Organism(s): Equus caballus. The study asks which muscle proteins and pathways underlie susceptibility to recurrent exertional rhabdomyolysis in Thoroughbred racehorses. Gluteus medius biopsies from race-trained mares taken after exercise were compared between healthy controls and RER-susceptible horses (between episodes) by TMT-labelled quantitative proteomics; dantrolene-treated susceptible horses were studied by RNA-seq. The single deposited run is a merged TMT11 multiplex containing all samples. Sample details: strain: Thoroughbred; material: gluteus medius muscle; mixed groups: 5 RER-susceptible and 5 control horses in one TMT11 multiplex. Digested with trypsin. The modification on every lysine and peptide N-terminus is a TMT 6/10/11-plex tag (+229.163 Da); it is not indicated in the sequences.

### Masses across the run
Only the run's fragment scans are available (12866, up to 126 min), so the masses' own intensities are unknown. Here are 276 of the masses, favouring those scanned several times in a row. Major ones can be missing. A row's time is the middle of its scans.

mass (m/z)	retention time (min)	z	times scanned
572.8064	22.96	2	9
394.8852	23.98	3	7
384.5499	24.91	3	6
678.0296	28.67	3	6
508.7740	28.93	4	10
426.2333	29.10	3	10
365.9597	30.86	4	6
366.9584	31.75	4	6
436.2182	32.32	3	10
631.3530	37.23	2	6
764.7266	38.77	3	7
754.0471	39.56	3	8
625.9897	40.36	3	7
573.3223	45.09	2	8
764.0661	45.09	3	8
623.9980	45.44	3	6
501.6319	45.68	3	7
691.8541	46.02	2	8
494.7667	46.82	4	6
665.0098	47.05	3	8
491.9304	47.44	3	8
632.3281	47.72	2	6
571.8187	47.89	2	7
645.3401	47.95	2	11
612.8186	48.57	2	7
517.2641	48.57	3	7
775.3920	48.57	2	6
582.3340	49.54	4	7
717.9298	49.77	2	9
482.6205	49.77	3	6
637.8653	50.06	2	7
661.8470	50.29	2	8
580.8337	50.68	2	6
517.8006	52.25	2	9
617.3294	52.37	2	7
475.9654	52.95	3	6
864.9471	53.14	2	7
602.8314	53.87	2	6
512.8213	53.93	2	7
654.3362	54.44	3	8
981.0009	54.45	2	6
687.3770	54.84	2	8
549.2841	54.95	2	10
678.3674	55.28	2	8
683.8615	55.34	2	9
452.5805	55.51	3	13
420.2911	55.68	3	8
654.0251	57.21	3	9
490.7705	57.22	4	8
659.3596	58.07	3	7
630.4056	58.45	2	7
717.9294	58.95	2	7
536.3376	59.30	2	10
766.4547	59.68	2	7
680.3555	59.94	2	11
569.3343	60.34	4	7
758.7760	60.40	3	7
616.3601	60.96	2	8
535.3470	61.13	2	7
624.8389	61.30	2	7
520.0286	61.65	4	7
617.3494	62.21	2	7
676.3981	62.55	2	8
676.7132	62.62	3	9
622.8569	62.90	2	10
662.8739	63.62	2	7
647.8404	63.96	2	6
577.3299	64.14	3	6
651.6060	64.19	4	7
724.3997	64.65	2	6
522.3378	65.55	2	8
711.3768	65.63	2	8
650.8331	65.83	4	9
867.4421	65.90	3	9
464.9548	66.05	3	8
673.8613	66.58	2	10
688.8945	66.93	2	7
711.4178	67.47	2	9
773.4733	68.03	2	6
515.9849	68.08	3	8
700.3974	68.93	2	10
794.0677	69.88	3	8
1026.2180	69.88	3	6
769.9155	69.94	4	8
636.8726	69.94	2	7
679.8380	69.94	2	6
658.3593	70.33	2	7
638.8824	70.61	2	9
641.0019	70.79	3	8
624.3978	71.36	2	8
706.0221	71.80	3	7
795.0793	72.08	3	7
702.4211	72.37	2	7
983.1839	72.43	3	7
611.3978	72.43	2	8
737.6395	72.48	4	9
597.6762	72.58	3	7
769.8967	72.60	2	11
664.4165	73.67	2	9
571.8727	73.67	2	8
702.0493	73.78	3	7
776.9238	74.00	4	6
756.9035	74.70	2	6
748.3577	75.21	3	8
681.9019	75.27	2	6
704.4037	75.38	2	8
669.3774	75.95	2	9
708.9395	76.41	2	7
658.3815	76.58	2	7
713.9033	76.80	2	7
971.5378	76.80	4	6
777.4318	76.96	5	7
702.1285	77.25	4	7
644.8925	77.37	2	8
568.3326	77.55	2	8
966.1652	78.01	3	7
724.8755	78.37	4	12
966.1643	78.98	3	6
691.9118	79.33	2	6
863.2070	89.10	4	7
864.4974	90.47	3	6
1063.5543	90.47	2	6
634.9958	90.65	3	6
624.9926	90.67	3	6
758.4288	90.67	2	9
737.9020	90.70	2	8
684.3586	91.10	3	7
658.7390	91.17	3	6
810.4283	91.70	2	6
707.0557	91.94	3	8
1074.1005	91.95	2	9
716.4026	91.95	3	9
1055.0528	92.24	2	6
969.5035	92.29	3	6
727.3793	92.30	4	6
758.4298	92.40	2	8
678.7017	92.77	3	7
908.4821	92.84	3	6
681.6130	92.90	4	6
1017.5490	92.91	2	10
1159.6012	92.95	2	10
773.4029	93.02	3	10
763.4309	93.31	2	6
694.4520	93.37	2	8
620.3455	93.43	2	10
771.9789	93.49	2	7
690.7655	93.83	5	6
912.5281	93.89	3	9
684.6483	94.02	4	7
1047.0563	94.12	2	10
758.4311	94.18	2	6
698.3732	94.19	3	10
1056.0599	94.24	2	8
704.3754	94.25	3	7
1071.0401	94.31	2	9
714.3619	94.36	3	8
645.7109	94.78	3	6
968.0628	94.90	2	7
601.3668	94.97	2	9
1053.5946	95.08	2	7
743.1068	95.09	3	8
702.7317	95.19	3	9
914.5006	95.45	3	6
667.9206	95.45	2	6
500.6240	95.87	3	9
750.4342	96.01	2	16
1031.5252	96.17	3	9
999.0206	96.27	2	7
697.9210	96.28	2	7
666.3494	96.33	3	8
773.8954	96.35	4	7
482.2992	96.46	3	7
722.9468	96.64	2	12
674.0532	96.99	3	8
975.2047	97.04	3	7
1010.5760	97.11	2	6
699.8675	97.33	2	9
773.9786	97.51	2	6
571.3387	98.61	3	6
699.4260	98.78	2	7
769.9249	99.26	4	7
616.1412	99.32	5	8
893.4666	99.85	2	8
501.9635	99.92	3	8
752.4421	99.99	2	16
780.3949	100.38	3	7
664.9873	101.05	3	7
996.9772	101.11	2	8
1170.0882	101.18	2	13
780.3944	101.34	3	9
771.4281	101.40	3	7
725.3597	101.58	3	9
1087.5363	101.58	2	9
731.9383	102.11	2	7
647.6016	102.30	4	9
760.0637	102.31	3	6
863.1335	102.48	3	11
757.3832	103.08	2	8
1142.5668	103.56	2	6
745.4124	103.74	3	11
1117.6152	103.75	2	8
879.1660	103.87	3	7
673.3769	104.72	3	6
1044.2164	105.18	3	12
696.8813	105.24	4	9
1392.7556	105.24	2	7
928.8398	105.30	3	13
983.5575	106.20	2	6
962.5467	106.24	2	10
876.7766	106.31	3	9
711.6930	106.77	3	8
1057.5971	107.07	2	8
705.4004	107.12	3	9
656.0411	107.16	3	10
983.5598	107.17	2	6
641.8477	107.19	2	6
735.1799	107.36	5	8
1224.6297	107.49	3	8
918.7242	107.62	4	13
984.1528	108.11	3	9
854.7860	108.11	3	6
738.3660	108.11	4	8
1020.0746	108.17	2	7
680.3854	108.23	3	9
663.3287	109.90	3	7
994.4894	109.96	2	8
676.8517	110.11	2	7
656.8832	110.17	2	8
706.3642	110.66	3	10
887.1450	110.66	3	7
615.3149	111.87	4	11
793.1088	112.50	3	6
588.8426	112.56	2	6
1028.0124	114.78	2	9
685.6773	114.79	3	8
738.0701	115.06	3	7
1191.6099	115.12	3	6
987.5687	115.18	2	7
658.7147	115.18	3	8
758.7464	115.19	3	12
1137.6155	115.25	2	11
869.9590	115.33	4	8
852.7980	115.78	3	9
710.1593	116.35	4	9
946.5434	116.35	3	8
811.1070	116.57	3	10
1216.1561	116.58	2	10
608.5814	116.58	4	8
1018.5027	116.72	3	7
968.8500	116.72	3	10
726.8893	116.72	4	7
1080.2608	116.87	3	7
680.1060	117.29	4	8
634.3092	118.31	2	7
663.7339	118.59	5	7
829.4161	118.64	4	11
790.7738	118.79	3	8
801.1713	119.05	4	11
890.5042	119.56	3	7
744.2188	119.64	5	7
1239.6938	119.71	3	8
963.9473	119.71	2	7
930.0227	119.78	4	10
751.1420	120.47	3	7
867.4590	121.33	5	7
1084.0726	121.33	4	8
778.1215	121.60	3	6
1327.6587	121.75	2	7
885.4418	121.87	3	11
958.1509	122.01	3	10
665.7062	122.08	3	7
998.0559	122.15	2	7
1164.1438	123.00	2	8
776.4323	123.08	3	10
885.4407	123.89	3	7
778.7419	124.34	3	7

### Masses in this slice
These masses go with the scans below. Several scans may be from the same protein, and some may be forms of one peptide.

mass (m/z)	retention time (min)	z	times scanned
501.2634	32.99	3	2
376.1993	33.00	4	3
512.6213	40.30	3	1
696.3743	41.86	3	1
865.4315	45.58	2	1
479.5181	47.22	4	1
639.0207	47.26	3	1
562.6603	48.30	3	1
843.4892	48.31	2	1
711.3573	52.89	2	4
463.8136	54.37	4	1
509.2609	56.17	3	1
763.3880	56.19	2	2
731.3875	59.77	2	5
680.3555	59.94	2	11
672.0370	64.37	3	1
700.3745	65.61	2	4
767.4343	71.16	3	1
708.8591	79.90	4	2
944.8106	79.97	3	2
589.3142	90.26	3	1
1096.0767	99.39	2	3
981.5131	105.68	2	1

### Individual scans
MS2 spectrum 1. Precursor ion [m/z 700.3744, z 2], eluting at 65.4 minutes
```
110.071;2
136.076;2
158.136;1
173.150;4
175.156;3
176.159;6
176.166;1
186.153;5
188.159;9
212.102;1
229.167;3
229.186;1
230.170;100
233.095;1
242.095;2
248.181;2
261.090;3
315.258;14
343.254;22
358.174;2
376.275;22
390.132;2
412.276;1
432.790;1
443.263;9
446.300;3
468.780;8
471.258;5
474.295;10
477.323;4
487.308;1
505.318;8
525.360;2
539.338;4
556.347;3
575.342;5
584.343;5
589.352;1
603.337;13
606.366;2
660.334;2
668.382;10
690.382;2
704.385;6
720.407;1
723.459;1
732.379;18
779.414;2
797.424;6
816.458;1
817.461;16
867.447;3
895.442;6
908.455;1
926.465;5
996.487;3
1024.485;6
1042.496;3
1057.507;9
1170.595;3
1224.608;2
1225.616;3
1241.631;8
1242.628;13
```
Peak annotations:
376.275  y1
505.318  y2
668.382  y3
797.424  y4
926.465  y5
1057.507  y6
343.254  b1
474.295  b2
603.337  b3
732.379  b4
895.442  b5
1024.485  b6
487.308  y2-H2O
779.414  y4-H2O
908.455  y5-H2O
315.258  a1
446.300  a2
575.342  a3
704.385  a4
867.447  a5
996.487  a6
390.132  MEE internal
136.076  immonium Y
230.170  intact tag
Peptide call: LMEEYEK
Assignment confidence: 99%
Source protein: Actinin alpha 3 (ACTN3, E7D103)

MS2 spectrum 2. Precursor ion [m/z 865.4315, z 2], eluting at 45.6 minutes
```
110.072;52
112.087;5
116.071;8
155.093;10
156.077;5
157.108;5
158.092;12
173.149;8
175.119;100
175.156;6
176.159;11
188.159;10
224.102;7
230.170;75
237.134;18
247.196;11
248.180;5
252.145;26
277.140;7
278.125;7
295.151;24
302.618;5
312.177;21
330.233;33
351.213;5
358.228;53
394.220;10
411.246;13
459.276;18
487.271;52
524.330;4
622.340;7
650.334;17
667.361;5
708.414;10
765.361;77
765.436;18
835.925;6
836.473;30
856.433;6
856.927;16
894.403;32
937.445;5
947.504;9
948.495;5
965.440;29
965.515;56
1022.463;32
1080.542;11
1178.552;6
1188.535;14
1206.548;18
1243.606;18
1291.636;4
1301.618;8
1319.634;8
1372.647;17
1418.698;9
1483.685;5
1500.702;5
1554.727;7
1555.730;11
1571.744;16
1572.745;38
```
Peak annotations:
175.119  y1
312.177  y2
411.246  y3
524.330  y4
708.414  y6
765.436  y7
836.473  y8
965.515  y9
1080.542  y10
1243.606  y11
1372.647  y12
358.228  b1
487.271  b2
650.334  b3
765.361  b4
894.403  b5
965.440  b6
1022.463  b7
1206.548  b9
1319.634  b10
1418.698  b11
157.108  y1-H2O
158.092  y1-NH3
295.151  y2-NH3
394.220  y3-NH3
947.504  y9-H2O
948.495  y9-NH3
1188.535  b9-H2O
1301.618  b10-H2O
330.233  a1
459.276  a2
622.340  a3
937.445  a6
1178.552  a9
1291.636  a10
856.433  precursor-H2O^2+
856.927  precursor-NH3^2+
237.134  VH internal
110.072  immonium H
112.087  immonium R-NH3
230.170  intact tag
Peptide call: QEYDEAGPSIVHR
Assignment confidence: 99%
Source protein: Actin, alpha skeletal muscle (ACTA1, A0A090BWQ4)

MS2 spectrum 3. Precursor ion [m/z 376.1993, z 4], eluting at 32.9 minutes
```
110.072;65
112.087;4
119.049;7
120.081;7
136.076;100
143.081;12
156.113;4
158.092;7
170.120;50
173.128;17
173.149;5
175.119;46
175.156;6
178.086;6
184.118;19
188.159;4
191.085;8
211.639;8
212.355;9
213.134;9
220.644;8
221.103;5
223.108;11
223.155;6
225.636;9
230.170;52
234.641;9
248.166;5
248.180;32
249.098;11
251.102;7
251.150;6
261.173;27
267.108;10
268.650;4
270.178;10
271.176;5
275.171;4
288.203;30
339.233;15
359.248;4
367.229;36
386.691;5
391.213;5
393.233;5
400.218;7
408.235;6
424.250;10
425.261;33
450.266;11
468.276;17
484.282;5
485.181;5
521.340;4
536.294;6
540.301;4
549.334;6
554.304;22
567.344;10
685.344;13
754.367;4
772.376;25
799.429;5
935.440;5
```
Peak annotations:
175.119  y1
288.203  y2
425.261  y3
213.134  y3^2+
554.304  y4
685.344  y5
772.376  y6
386.691  y6^2+
935.440  y7
367.229  b1
184.118  b1^2+
468.276  b2
234.641  b2^2+
567.344  b3
158.092  y1-NH3
271.176  y2-NH3
408.235  y3-NH3
536.294  y4-H2O
268.650  y4-H2O^2+
754.367  y6-H2O
450.266  b2-H2O
225.636  b2-H2O^2+
549.334  b3-H2O
275.171  b3-H2O^2+
799.429  b5-H2O
400.218  b5-H2O^2+
339.233  a1
223.108  YS-CO internal
223.155  HI-CO internal
249.098  EH-H2O internal
251.102  YS internal
251.150  HI internal
267.108  EH internal
485.181  SMEH internal
110.072  immonium H
112.087  immonium R-NH3
136.076  immonium Y
230.170  intact tag
Peptide call: HTVYSMEHIR
Assignment confidence: 99%
Source protein: Actinin alpha 3 (ACTN3, E7D103)

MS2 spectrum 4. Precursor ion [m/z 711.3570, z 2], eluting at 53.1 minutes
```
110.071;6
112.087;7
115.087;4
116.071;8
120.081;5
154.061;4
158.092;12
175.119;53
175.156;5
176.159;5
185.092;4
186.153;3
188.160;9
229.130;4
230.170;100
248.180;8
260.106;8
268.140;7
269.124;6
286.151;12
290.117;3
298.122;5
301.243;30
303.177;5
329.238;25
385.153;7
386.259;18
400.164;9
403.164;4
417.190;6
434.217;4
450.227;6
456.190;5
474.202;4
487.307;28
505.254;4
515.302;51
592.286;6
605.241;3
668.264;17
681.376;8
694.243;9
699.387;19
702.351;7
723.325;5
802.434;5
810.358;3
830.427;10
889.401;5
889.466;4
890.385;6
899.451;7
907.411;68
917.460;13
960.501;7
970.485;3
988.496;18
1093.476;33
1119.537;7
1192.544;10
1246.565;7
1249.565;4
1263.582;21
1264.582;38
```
Peak annotations:
175.119  y1
303.177  y2
434.217  y3
505.254  y4
592.286  y5
723.325  y6
810.358  y7
907.411  y8
1093.476  y10
329.238  b1
386.259  b2
515.302  b3
699.387  b5
830.427  b6
917.460  b7
988.496  b8
1119.537  b9
158.092  y1-NH3
286.151  y2-NH3
417.190  y3-NH3
889.401  y8-H2O
890.385  y8-NH3
681.376  b5-H2O
899.451  b7-H2O
970.485  b8-H2O
301.243  a1
487.307  a3
802.434  a6
889.466  a7
960.501  a8
702.351  precursor-H2O^2+
185.092  PS internal
260.106  MQ internal
290.117  MSA internal
403.164  PSMS internal
474.202  PSMSA internal
605.241  PSMSAM internal
112.087  immonium R-NH3
230.170  intact tag
Peptide call: VGEPSMSAMQR
Assignment confidence: 99%
Source protein: Actinin alpha 3 (ACTN3, E7D103)

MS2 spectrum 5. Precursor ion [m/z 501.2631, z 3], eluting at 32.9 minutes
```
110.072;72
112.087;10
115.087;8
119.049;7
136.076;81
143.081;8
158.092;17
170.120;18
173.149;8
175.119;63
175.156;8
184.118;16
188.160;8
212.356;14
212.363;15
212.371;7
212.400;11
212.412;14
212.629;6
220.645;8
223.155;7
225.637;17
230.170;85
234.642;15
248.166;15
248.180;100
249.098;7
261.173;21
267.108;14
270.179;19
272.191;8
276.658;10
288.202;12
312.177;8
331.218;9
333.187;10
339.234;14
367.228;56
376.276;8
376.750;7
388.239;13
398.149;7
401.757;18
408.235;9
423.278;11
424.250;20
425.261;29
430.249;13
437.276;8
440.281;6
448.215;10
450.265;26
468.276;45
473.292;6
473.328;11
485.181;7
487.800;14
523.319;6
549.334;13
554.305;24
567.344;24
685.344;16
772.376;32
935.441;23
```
The same neutral mass as scan 3, in a different charge state and at about the same time. The peaks in common include scan 3's b3, y1, y2, y3, y4, y5, y6 and y7.
Peak annotations:
175.119  y1
288.202  y2
425.261  y3
554.305  y4
685.344  y5
772.376  y6
935.441  y7
367.228  b1
184.118  b1^2+
468.276  b2
234.642  b2^2+
567.344  b3
158.092  y1-NH3
408.235  y3-NH3
450.265  b2-H2O
225.637  b2-H2O^2+
549.334  b3-H2O
339.234  a1
440.281  a2
249.098  EH-H2O internal
267.108  EH internal
398.149  MEH internal
485.181  SMEH internal
110.072  immonium H
112.087  immonium R-NH3
136.076  immonium Y
230.170  intact tag
Peptide call: HTVYSMEHIR
Assignment confidence: 99%
Source protein: Actinin alpha 3 (ACTN3, E7D103)

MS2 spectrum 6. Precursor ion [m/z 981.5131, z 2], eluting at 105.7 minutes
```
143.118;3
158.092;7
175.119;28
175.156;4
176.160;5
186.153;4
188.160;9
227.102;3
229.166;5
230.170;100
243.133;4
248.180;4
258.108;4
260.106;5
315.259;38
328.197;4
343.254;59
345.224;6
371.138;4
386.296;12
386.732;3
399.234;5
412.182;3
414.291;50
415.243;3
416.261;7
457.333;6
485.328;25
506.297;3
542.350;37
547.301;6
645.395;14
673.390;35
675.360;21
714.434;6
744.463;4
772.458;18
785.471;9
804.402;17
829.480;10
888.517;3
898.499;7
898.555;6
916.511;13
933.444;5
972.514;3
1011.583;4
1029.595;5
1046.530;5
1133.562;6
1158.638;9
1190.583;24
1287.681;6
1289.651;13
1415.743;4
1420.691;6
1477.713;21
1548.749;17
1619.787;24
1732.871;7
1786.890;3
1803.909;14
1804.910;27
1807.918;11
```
Peak annotations:
175.119  y1
345.224  y3
416.261  y4
547.301  y5
675.360  y6
804.402  y7
933.444  y8
1046.530  y9
1133.562  y10
1190.583  y11
1289.651  y12
1420.691  y13
1477.713  y14
1548.749  y15
1619.787  y16
343.254  b1
414.291  b2
485.328  b3
542.350  b4
673.390  b5
772.458  b6
829.480  b7
916.511  b8
1029.595  b9
1158.638  b10
1287.681  b11
1415.743  b12
158.092  y1-NH3
328.197  y3-NH3
399.234  y4-NH3
898.499  b8-H2O
1011.583  b9-H2O
315.259  a1
386.296  a2
457.333  a3
645.395  a5
744.463  a6
888.517  a8
972.514  precursor-H2O^2+
243.133  LE internal
258.108  EQ internal
260.106  QM internal
230.170  intact tag
Peptide call: LAAGMVGSLEEQMAGLR
Assignment confidence: 99%
Source protein: Actinin alpha 3 (ACTN3, E7D103)

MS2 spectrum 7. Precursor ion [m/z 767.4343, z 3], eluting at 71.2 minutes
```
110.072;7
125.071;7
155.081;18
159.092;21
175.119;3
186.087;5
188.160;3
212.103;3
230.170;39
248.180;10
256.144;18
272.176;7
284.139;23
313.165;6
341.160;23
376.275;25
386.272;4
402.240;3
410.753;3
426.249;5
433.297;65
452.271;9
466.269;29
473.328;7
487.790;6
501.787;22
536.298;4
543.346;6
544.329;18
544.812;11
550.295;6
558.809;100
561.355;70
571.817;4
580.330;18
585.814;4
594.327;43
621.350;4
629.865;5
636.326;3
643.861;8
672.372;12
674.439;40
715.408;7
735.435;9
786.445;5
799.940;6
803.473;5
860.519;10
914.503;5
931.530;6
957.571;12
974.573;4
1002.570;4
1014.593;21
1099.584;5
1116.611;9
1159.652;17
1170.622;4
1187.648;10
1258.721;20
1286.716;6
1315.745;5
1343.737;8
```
Peak annotations:
376.275  y1
433.297  y2
561.355  y3
674.439  y4
860.519  y5
957.571  y6
1014.593  y7
386.272  b1
803.473  b5
402.240  b5^2+
931.530  b6
466.269  b6^2+
1002.570  b7
501.787  b7^2+
1116.611  b8
558.809  b8^2+
1187.648  b9
594.327  b9^2+
1286.716  b10
643.861  b10^2+
1343.737  b11
672.372  b11^2+
543.346  y3-H2O
544.329  y3-NH3
715.408  b4-NH3
786.445  b5-NH3
914.503  b6-NH3
1099.584  b8-NH3
550.295  b8-NH3^2+
1170.622  b9-NH3
585.814  b9-NH3^2+
974.573  a7
1159.652  a9
1258.721  a10
1315.745  a11
155.081  GP internal
186.087  AN internal
256.144  PW-CO internal
284.139  PW internal
341.160  GPW internal
159.092  immonium W
230.170  intact tag
Peptide call: RQFAAQANAVGPWIQGK
Assignment confidence: 99%
Source protein: Actinin alpha 3 (ACTN3, E7D103)

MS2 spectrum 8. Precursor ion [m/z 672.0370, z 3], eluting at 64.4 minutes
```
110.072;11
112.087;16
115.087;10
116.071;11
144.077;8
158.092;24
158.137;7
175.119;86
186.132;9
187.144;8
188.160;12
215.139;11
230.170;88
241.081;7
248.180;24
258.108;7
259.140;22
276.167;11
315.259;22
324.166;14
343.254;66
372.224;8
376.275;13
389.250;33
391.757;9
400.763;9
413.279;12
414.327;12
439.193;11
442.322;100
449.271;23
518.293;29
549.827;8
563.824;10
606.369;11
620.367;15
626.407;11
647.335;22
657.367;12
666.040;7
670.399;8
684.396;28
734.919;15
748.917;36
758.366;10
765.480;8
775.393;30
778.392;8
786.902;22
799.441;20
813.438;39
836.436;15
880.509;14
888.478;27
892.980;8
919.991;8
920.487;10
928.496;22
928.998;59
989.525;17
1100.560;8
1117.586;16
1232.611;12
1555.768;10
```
Peak annotations:
175.119  y1
276.167  y2
389.250  y3
518.293  y4
647.335  y5
775.393  y6
888.478  y7
989.525  y8
1117.586  y9
1232.611  y10
786.902  y13^2+
836.436  y14^2+
343.254  b1
442.322  b2
626.407  b4
391.757  b5^2+
449.271  b6^2+
563.824  b8^2+
620.367  b9^2+
684.396  b10^2+
748.917  b11^2+
813.438  b12^2+
158.092  y1-NH3
259.140  y2-NH3
372.224  y3-NH3
758.366  y6-NH3
1100.560  y9-NH3
1555.768  y13-NH3
778.392  y13-NH3^2+
765.480  b5-NH3
880.509  b6-NH3
315.259  a1
414.327  a2
666.040  precursor-H2O^3+
187.144  TL-CO internal
215.139  TL internal
258.108  QE internal
112.087  immonium R-NH3
230.170  intact tag
Peptide call: LVPSRDQTLQEELTR
Assignment confidence: 99%
Source protein: Actinin alpha 3 (ACTN3, E7D103)

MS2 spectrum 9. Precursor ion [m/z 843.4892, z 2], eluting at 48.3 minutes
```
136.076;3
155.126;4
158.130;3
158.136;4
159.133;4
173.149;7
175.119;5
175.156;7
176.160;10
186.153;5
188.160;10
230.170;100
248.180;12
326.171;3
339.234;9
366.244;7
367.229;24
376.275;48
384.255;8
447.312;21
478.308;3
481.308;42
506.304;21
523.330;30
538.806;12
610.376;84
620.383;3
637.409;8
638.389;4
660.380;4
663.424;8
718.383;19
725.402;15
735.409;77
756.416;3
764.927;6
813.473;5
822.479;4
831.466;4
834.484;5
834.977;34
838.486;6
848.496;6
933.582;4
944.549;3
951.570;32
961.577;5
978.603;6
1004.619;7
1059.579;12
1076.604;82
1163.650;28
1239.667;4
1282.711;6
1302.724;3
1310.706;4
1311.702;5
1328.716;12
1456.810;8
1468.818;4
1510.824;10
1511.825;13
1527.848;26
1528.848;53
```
Peak annotations:
376.275  y1
447.312  y2
610.376  y3
725.402  y4
838.486  y5
951.570  y6
1163.650  y8
660.380  y9^2+
367.229  b1
523.330  b2
620.383  b3
735.409  b4
848.496  b5
961.577  b6
1076.604  b7
538.806  b7^2+
1239.667  b8
1310.706  b9
1302.724  y9-NH3
506.304  b2-NH3
718.383  b4-NH3
831.466  b5-NH3
944.549  b6-NH3
1059.579  b7-NH3
339.234  a1
933.582  a6
1282.711  a9
834.484  precursor-H2O^2+
834.977  precursor-NH3^2+
326.171  PDL internal
136.076  immonium Y
230.170  intact tag
1311.702  b9 M+1
Peptide call: HRPDLIDYAK
Assignment confidence: 99%
Source protein: Actinin alpha 3 (ACTN3, E7D103)

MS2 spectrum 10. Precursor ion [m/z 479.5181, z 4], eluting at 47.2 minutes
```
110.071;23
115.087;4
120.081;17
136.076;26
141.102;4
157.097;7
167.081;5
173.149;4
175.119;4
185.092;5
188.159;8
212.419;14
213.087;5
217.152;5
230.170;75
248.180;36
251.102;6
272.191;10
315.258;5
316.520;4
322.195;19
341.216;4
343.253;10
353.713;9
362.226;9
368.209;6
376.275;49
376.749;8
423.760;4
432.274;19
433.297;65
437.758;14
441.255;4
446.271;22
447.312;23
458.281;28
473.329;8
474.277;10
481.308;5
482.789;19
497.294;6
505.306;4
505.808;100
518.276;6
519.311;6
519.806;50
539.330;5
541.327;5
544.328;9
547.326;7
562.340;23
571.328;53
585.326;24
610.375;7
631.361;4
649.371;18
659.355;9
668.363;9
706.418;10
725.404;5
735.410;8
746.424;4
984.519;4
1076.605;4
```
Peak annotations:
376.275  y1
433.297  y2
217.152  y2^2+
562.340  y3
649.371  y4
746.424  y5
343.253  b1
362.226  b4^2+
446.271  b6^2+
519.806  b7^2+
585.326  b8^2+
544.328  y3-H2O
631.361  y4-H2O
706.418  b4-NH3
353.713  b4-NH3^2+
437.758  b6-NH3^2+
668.363  b10-H2O^2+
315.258  a1
110.071  immonium H
120.081  immonium F
230.170  intact tag
Peptide call: LSHRPAFMPSEGK
Assignment confidence: 99%
Source protein: Actinin alpha 3 (ACTN3, E7D103)

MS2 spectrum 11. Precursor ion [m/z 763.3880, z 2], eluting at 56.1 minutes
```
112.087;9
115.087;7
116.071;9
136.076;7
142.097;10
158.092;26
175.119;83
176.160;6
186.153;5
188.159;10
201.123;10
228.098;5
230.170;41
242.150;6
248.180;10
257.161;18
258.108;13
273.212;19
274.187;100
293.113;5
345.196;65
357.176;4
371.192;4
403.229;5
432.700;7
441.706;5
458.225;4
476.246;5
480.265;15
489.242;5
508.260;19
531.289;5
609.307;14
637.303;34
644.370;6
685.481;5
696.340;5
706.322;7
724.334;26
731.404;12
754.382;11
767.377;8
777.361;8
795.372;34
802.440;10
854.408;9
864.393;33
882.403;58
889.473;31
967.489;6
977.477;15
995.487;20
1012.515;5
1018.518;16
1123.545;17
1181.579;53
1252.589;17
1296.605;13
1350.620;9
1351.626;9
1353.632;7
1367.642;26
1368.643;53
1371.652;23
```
Peak annotations:
175.119  y1
274.187  y2
403.229  y3
531.289  y4
644.370  y5
731.404  y6
802.440  y7
889.473  y8
1018.518  y9
1181.579  y10
345.196  b1
508.260  b2
637.303  b3
724.334  b4
795.372  b5
882.403  b6
995.487  b7
1123.545  b8
1252.589  b9
158.092  y1-NH3
257.161  y2-NH3
706.322  b4-H2O
777.361  b5-H2O
864.393  b6-H2O
977.477  b7-H2O
480.265  a2
609.307  a3
696.340  a4
767.377  a5
854.408  a6
967.489  a7
754.382  precursor-H2O^2+
201.123  SL internal
242.150  LQ internal
258.108  QE internal
293.113  YE internal
357.176  QEV internal
371.192  LQE internal
458.225  SLQE internal
112.087  immonium R-NH3
136.076  immonium Y
230.170  intact tag
Peptide call: DYESASLQEVR
Assignment confidence: 99%
Source protein: Actinin alpha 3 (ACTN3, E7D103)

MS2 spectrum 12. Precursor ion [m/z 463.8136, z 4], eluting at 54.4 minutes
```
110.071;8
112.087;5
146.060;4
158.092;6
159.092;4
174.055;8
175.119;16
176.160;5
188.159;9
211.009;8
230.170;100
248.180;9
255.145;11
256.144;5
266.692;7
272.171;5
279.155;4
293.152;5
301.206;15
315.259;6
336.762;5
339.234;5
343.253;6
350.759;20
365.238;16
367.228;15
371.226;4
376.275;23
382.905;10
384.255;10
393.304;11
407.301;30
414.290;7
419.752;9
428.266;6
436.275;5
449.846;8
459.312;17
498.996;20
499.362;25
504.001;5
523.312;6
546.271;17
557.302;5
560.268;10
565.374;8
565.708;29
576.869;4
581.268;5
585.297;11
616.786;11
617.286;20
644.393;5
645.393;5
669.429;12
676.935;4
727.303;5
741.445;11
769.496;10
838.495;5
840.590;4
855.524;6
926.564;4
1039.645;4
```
Peak annotations:
376.275  y1
266.692  y2^2+
855.524  y5
428.266  y5^2+
926.564  y6
1039.645  y7
576.869  y8^2+
504.001  y9^3+
343.253  b1
350.759  b2^2+
407.301  b3^2+
499.362  b5^2+
644.393  y3-NH3
741.445  y4-NH3
371.226  y4-NH3^2+
838.495  y5-NH3
419.752  y5-NH3^2+
315.259  a1
459.312  precursor-H2O^4+
112.087  immonium R-NH3
230.170  intact tag
Peptide call: IKIIAPPERK
Assignment confidence: 99%
Source protein: Actin, alpha skeletal muscle (ACTA1, A0A090BWQ4)

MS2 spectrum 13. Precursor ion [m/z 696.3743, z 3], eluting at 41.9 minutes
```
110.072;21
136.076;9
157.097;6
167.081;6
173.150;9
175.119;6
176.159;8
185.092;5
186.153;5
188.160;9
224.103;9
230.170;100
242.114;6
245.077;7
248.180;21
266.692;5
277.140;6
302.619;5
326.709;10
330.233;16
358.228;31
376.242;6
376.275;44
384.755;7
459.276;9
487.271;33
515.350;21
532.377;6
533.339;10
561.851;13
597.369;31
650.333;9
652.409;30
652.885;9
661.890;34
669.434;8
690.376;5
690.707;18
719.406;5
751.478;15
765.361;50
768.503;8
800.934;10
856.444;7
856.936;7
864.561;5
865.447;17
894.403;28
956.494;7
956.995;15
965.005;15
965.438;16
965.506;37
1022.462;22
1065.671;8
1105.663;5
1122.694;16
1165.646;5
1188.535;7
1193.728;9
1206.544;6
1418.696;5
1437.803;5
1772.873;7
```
Relative to scan 2, this peptide measures about 357.25 Da heavier. The peaks in common include that scan's b2, b3, b4, b5, b6, b7, b9 and b11. Moved by the same mass: scan 2's y1 to 532.377 (y2 here), y2 to 669.434 (y3 here), y3 to 768.503 (y4 here), y6 to 1065.671 (y7 here), y7 to 1122.694 (y8 here).
Peak annotations:
376.275  y1
532.377  y2
266.692  y2^2+
669.434  y3
768.503  y4
384.755  y4^2+
1065.671  y7
533.339  y7^2+
1122.694  y8
561.851  y8^2+
1193.728  y9
597.369  y9^2+
661.890  y10^2+
1437.803  y11
719.406  y11^2+
800.934  y12^2+
358.228  b1
487.271  b2
650.333  b3
765.361  b4
894.403  b5
965.438  b6
1022.462  b7
1206.544  b9
1418.696  b11
515.350  y2-NH3
652.409  y3-NH3
326.709  y3-NH3^2+
751.478  y4-NH3
376.242  y4-NH3^2+
864.561  y5-NH3
1105.663  y8-NH3
652.885  y10-H2O^2+
856.936  y13-NH3^2+
1188.535  b9-H2O
330.233  a1
459.276  a2
690.376  precursor-H2O^3+
690.707  precursor-NH3^3+
157.097  PS-CO internal
167.081  PS-H2O internal
185.092  PS internal
224.103  GPS-H2O internal
242.114  GPS internal
245.077  DE internal
110.072  immonium H
136.076  immonium Y
230.170  intact tag
Peptide call: QEYDEAGPSIVHRK
Assignment confidence: 99%
Source protein: Actin, alpha skeletal muscle (ACTA1, A0A090BWQ4)

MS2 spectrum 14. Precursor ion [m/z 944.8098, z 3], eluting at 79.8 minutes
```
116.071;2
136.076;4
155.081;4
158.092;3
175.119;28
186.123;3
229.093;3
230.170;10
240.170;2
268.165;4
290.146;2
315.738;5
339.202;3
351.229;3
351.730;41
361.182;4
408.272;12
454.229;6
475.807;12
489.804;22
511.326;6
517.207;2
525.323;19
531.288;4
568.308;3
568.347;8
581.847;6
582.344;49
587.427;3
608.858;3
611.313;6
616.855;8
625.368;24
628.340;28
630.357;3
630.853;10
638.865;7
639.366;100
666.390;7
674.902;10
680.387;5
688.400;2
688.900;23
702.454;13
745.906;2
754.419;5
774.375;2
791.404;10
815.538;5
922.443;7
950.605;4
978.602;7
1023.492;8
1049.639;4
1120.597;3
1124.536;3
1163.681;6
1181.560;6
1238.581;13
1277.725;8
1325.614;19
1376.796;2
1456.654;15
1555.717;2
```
Peak annotations:
175.119  y1
290.146  y2
361.182  y3
531.288  y5
628.340  y6
791.404  y7
922.443  y8
1023.492  y9
1124.536  y10
1181.560  y11
1238.581  y12
1325.614  y13
1456.654  y14
1555.717  y15
587.427  b1
702.454  b2
351.730  b2^2+
815.538  b3
408.272  b3^2+
978.602  b4
489.804  b4^2+
1049.639  b5
525.323  b5^2+
1163.681  b6
582.344  b6^2+
1277.725  b7
639.366  b7^2+
1376.796  b8
688.900  b8^2+
754.419  b9^2+
158.092  y1-NH3
611.313  y6-NH3
774.375  y7-NH3
630.357  b7-H2O^2+
630.853  b7-NH3^2+
680.387  b8-NH3^2+
745.906  b9-NH3^2+
950.605  a4
155.081  PG internal
229.093  NN internal
268.165  PGI internal
339.202  PGIA internal
454.229  PGIAD internal
136.076  immonium Y
230.170  intact tag
Peptide call: KDLYANNVMSGGTTMYPGIADR
Assignment confidence: 99%
Source protein: Actin, alpha skeletal muscle (ACTA1, A0A090BWQ4)

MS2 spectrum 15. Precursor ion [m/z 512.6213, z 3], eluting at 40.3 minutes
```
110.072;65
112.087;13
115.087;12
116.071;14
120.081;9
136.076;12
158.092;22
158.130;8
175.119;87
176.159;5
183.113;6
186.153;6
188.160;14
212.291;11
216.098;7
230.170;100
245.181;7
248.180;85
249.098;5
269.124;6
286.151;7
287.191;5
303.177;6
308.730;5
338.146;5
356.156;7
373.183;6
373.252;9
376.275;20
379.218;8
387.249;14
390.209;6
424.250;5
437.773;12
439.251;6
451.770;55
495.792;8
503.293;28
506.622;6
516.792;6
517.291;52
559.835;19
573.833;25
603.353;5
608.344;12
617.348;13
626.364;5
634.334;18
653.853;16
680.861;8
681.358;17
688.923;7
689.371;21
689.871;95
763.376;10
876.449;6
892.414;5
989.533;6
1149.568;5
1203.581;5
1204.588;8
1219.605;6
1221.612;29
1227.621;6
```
Peak annotations:
175.119  y1
303.177  y2
390.209  y3
503.293  y4
634.334  y5
763.376  y6
892.414  y7
287.191  b1
387.249  b3^2+
451.770  b4^2+
517.291  b5^2+
573.833  b6^2+
617.348  b7^2+
158.092  y1-NH3
286.151  y2-NH3
373.183  y3-NH3
608.344  b7-H2O^2+
506.622  precursor-H2O^3+
112.087  immonium R-NH3
230.170  intact tag
Peptide call: GKEEMLSQR
Assignment confidence: 99%
Source protein: Actinin alpha 3 (ACTN3, E7D103)

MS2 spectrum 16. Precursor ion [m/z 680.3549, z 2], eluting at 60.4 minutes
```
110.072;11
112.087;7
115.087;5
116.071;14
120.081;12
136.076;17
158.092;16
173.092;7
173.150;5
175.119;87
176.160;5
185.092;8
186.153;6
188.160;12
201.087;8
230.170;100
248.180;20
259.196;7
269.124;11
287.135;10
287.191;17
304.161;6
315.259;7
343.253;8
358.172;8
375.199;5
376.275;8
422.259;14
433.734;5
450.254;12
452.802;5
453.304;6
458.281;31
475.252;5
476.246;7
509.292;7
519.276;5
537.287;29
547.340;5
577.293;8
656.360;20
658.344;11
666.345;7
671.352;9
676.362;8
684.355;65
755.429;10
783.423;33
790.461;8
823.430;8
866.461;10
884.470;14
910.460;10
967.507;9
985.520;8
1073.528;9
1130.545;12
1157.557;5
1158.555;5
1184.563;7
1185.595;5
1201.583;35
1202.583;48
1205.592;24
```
Peak annotations:
175.119  y1
304.161  y2
375.199  y3
476.246  y4
577.293  y5
676.362  y6
823.430  y7
910.460  y8
1073.528  y9
287.191  b1
450.254  b2
537.287  b3
684.355  b4
783.423  b5
884.470  b6
985.520  b7
1185.595  b9
158.092  y1-NH3
287.135  y2-NH3
358.172  y3-NH3
519.276  b3-H2O
666.345  b4-H2O
866.461  b6-H2O
967.507  b7-H2O
259.196  a1
422.259  a2
509.292  a3
656.360  a4
755.429  a5
671.352  precursor-H2O^2+
173.092  TA internal
201.087  AE internal
112.087  immonium R-NH3
120.081  immonium F
136.076  immonium Y
230.170  intact tag
Peptide call: GYSFVTTAER
Assignment confidence: 99%
Source protein: Actin, alpha skeletal muscle (ACTA1, A0A090BWQ4)

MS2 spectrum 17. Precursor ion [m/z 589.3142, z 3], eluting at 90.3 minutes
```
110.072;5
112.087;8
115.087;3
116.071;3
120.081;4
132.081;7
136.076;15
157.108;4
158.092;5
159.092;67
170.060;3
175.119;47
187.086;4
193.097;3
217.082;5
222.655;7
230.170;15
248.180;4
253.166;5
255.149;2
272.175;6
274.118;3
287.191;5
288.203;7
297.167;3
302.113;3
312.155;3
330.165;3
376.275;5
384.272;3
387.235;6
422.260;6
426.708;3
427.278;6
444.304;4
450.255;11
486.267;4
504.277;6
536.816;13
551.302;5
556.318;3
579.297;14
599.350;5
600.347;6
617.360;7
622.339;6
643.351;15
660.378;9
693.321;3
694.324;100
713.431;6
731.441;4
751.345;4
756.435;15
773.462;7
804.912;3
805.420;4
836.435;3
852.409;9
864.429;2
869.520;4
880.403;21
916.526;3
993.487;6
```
Peak annotations:
175.119  y1
444.304  y3
222.655  y3^2+
660.378  y5
773.462  y6
387.235  y6^2+
536.816  y8^2+
287.191  b1
450.255  b2
579.297  b3
694.324  b4
880.403  b5
993.487  b6
157.108  y1-H2O
158.092  y1-NH3
427.278  y3-NH3
556.318  y4-NH3
643.351  y5-NH3
756.435  y6-NH3
869.520  y7-NH3
422.260  a2
551.302  a3
852.409  a5
217.082  SE internal
274.118  DW-CO internal
302.113  DW internal
312.155  LSE-H2O internal
330.165  LSE internal
486.267  SEIR internal
112.087  immonium R-NH3
136.076  immonium Y
159.092  immonium W
230.170  intact tag
Peptide call: GYEDWLLSEIRR
Assignment confidence: 99%
Source protein: Actinin alpha 3 (ACTN3, E7D103)

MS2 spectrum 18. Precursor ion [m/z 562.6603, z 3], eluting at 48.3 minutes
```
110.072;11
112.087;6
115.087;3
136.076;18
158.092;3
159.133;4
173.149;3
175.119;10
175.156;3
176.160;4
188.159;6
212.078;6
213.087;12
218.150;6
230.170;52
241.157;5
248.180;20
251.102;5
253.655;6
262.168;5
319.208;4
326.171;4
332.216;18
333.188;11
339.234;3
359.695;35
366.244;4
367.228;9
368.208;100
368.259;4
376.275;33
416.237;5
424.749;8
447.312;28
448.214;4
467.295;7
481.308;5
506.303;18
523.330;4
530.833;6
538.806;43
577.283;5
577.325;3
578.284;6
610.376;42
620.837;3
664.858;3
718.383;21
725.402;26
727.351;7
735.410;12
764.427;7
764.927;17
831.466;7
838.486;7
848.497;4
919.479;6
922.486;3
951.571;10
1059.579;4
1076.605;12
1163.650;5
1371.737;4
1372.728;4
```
Same neutral mass as scan 9, in a different charge state and at about the same time. Shared peaks include scan 9's b7^2+, y1, y2, y3, y4, y5, y6 and y8.
Peak annotations:
376.275  y1
447.312  y2
610.376  y3
725.402  y4
838.486  y5
951.571  y6
1163.650  y8
367.228  b1
523.330  b2
262.168  b2^2+
735.410  b4
368.208  b4^2+
848.497  b5
424.749  b5^2+
1076.605  b7
538.806  b7^2+
506.303  b2-NH3
253.655  b2-NH3^2+
718.383  b4-NH3
359.695  b4-NH3^2+
831.466  b5-NH3
416.237  b5-NH3^2+
1059.579  b7-NH3
339.234  a1
213.087  PD internal
326.171  PDL internal
110.072  immonium H
112.087  immonium R-NH3
136.076  immonium Y
230.170  intact tag
Peptide call: HRPDLIDYAK
Assignment confidence: 99%
Source protein: Actinin alpha 3 (ACTN3, E7D103)

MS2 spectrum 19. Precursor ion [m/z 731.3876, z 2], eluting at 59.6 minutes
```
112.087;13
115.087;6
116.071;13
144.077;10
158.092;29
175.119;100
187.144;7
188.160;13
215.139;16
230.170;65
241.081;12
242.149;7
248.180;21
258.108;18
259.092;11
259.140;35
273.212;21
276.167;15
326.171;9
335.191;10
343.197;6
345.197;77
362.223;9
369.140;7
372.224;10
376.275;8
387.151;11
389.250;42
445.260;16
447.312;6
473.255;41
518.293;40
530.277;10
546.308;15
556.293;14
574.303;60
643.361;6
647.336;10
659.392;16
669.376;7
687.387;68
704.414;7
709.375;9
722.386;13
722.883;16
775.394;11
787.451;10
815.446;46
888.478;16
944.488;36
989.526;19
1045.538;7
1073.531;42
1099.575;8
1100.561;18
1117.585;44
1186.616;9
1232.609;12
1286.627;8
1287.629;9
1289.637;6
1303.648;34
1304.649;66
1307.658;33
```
Relative to scan 8, the neutral mass is about 552.33 Da lighter. Shared peaks include scan 8's y2, y3, y4, y5, y6, y7, y8 and y9.
Peak annotations:
175.119  y1
276.167  y2
389.250  y3
518.293  y4
647.336  y5
775.394  y6
888.478  y7
989.526  y8
1117.585  y9
345.197  b1
473.255  b2
574.303  b3
687.387  b4
815.446  b5
944.488  b6
1073.531  b7
1186.616  b8
158.092  y1-NH3
259.140  y2-NH3
372.224  y3-NH3
1099.575  y9-H2O
1100.561  y9-NH3
556.293  b3-H2O
669.376  b4-H2O
445.260  a2
546.308  a3
659.392  a4
787.451  a5
1045.538  a7
722.386  precursor-H2O^2+
722.883  precursor-NH3^2+
187.144  TL-CO internal
215.139  TL internal
241.081  EE-H2O internal
242.149  LQ internal
258.108  QE internal
259.092  EE internal
343.197  QTL internal
369.140  QEE-H2O internal
387.151  QEE internal
112.087  immonium R-NH3
230.170  intact tag
Peptide call: DQTLQEELTR
Assignment confidence: 99%
Source protein: Actinin alpha 3 (ACTN3, E7D103)

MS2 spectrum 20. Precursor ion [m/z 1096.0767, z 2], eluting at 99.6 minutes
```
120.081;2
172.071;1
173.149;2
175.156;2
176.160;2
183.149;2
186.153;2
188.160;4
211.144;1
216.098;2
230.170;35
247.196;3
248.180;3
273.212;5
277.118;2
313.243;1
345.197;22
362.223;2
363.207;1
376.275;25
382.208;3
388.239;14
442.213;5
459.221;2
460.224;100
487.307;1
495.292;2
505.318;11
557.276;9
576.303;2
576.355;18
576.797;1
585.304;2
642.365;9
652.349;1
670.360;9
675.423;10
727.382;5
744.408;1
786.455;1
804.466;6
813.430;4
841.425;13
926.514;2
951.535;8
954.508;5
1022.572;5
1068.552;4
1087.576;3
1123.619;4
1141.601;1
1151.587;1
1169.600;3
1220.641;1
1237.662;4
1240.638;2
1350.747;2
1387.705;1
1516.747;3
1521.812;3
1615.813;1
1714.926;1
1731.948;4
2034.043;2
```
Peak annotations:
376.275  y1
505.318  y2
576.355  y3
675.423  y4
804.466  y5
951.535  y6
1022.572  y7
1123.619  y8
1237.662  y9
1350.747  y10
1521.812  y12
1731.948  y14
345.197  b1
460.224  b2
557.276  b3
670.360  b4
727.382  b5
841.425  b6
954.508  b7
1068.552  b8
1169.600  b9
1240.638  b10
1387.705  b11
1516.747  b12
1615.813  b13
487.307  y2-H2O
786.455  y5-H2O
1220.641  y9-NH3
1714.926  y14-NH3
442.213  b2-H2O
652.349  b4-H2O
1151.587  b9-H2O
642.365  a4
813.430  a6
926.514  a7
1141.601  a9
1087.576  precursor-NH3^2+
172.071  GN internal
183.149  PI-CO internal
211.144  PI internal
216.098  NT internal
277.118  FE internal
382.208  PIGN internal
495.292  PIGNL internal
120.081  immonium F
230.170  intact tag
Peptide call: DDPIGNLNTAFEVAEK
Assignment confidence: 99%
Source protein: Actinin alpha 3 (ACTN3, E7D103)

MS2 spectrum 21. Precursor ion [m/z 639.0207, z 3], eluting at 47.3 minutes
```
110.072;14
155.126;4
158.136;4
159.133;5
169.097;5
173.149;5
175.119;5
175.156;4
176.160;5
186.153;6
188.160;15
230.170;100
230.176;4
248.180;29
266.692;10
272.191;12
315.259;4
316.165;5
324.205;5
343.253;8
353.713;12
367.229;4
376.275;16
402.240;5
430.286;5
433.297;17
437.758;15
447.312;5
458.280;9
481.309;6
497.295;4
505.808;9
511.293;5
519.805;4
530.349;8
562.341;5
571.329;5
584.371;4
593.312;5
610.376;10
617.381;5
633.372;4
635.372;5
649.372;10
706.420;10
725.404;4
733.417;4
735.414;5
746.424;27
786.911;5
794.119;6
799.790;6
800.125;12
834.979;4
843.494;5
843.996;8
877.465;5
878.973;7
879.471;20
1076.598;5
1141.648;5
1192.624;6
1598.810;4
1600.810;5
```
The same neutral mass as scan 10, in a different charge state and at about the same time. Recurring here: scan 10's b1, b7^2+, y1, y2, y3, y4 and y5.
Peak annotations:
376.275  y1
433.297  y2
562.341  y3
649.372  y4
746.424  y5
877.465  y6
1192.624  y9
786.911  y12^2+
343.253  b1
430.286  b2
519.805  b7^2+
706.420  b4-NH3
353.713  b4-NH3^2+
402.240  b5-NH3^2+
437.758  b6-NH3^2+
511.293  b7-NH3^2+
315.259  a1
316.165  PAF internal
110.072  immonium H
230.170  intact tag
Peptide call: LSHRPAFMPSEGK
Assignment confidence: 99%
Source protein: Actinin alpha 3 (ACTN3, E7D103)

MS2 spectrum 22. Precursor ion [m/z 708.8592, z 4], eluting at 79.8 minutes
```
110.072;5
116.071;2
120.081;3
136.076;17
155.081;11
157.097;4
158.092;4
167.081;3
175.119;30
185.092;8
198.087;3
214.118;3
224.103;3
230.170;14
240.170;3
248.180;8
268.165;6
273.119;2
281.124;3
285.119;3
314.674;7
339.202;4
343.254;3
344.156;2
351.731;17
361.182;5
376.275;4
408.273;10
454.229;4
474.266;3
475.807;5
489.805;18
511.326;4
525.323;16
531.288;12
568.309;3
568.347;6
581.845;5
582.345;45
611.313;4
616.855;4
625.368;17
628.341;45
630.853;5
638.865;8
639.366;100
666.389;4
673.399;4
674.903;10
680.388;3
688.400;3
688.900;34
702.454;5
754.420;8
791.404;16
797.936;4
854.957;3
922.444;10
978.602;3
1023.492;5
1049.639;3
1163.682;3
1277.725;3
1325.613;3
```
Same neutral mass as scan 14, at another charge and at about the same time. Recurring here: that scan's y1, y3, y5, y6, y7, y8, y9 and y13.
Peak annotations:
175.119  y1
361.182  y3
474.266  y4
531.288  y5
628.341  y6
314.674  y6^2+
791.404  y7
922.444  y8
1023.492  y9
1325.613  y13
702.454  b2
351.731  b2^2+
408.273  b3^2+
978.602  b4
489.805  b4^2+
1049.639  b5
525.323  b5^2+
1163.682  b6
582.345  b6^2+
1277.725  b7
639.366  b7^2+
688.900  b8^2+
754.420  b9^2+
797.936  b10^2+
854.957  b12^2+
158.092  y1-NH3
273.119  y2-NH3
344.156  y3-NH3
611.313  y6-NH3
630.853  b7-NH3^2+
680.388  b8-NH3^2+
155.081  PG internal
214.118  NV internal
268.165  PGI internal
339.202  PGIA internal
454.229  PGIAD internal
136.076  immonium Y
230.170  intact tag
Peptide call: KDLYANNVMSGGTTMYPGIADR
Assignment confidence: 99%
Source protein: Actin, alpha skeletal muscle (ACTA1, A0A090BWQ4)

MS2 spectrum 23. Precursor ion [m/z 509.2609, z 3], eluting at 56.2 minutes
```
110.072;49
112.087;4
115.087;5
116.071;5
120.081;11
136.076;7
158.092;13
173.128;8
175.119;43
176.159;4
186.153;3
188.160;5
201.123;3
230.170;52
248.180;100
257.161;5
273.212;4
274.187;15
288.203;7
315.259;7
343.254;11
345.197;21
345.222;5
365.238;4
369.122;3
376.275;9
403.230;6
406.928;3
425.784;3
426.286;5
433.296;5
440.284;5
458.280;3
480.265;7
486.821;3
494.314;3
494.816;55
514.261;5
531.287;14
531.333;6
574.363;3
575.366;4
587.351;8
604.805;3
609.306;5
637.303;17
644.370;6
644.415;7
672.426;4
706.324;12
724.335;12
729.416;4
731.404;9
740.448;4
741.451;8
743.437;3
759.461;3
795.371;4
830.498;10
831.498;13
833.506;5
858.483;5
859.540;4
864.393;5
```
Same neutral mass as scan 11, in a different charge state and at about the same time. Recurring here: scan 11's b4, b5, y1, y2, y3, y4, y5 and y6.
Peak annotations:
175.119  y1
274.187  y2
403.230  y3
531.287  y4
644.370  y5
731.404  y6
345.197  b1
637.303  b3
724.335  b4
795.371  b5
158.092  y1-NH3
257.161  y2-NH3
514.261  y4-NH3
706.324  b4-H2O
864.393  b6-H2O
480.265  a2
609.306  a3
112.087  immonium R-NH3
136.076  immonium Y
230.170  intact tag
Peptide call: DYESASLQEVR
Assignment confidence: 99%
Source protein: Actinin alpha 3 (ACTN3, E7D103)

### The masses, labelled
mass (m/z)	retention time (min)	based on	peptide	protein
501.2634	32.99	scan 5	HTVYSMEHIR	ACTN3
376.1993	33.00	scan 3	HTVYSMEHIR	ACTN3
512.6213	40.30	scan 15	GKEEMLSQR	ACTN3
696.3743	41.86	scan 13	QEYDEAGPSIVHRK	ACTA1
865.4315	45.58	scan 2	QEYDEAGPSIVHR	ACTA1
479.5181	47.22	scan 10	LSHRPAFMPSEGK	ACTN3
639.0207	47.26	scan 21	LSHRPAFMPSEGK	ACTN3
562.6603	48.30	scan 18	HRPDLIDYAK	ACTN3
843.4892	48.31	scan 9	HRPDLIDYAK	ACTN3
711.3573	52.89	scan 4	VGEPSMSAMQR	ACTN3
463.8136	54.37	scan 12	IKIIAPPERK	ACTA1
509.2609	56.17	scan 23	DYESASLQEVR	ACTN3
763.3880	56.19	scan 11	DYESASLQEVR	ACTN3
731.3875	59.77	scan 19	DQTLQEELTR	ACTN3
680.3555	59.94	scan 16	GYSFVTTAER	ACTA1
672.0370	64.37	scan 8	LVPSRDQTLQEELTR	ACTN3
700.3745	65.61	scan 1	LMEEYEK	ACTN3
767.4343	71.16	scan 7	RQFAAQANAVGPWIQGK	ACTN3
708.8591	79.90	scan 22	KDLYANNVMSGGTTMYPGIADR	ACTA1
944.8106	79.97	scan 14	KDLYANNVMSGGTTMYPGIADR	ACTA1
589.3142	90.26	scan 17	GYEDWLLSEIRR	ACTN3
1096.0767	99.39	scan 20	DDPIGNLNTAFEVAEK	ACTN3
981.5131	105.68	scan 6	LAAGMVGSLEEQMAGLR	ACTN3

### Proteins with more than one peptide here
- Scans 1, 3, 4, 5, 6, 7, 8, 9, 10, 11, 15, 17, 18, 19, 20, 21 and 23: 13 peptides of Actinin alpha 3 (ACTN3, E7D103). These scans cover residues 201-210, 214-229, 290-296, 316-326, 362-374, 392-403, 427-446, 625-639, 648-664, 671-687 and 720-729 of its 902 residues.
- Scans 2, 12, 13, 14, 16 and 22: 5 peptides of Actin, alpha skeletal muscle (ACTA1, A0A090BWQ4). These scans cover residues 199-208, 293-314, 329-338 and 362-375 of its 377 residues.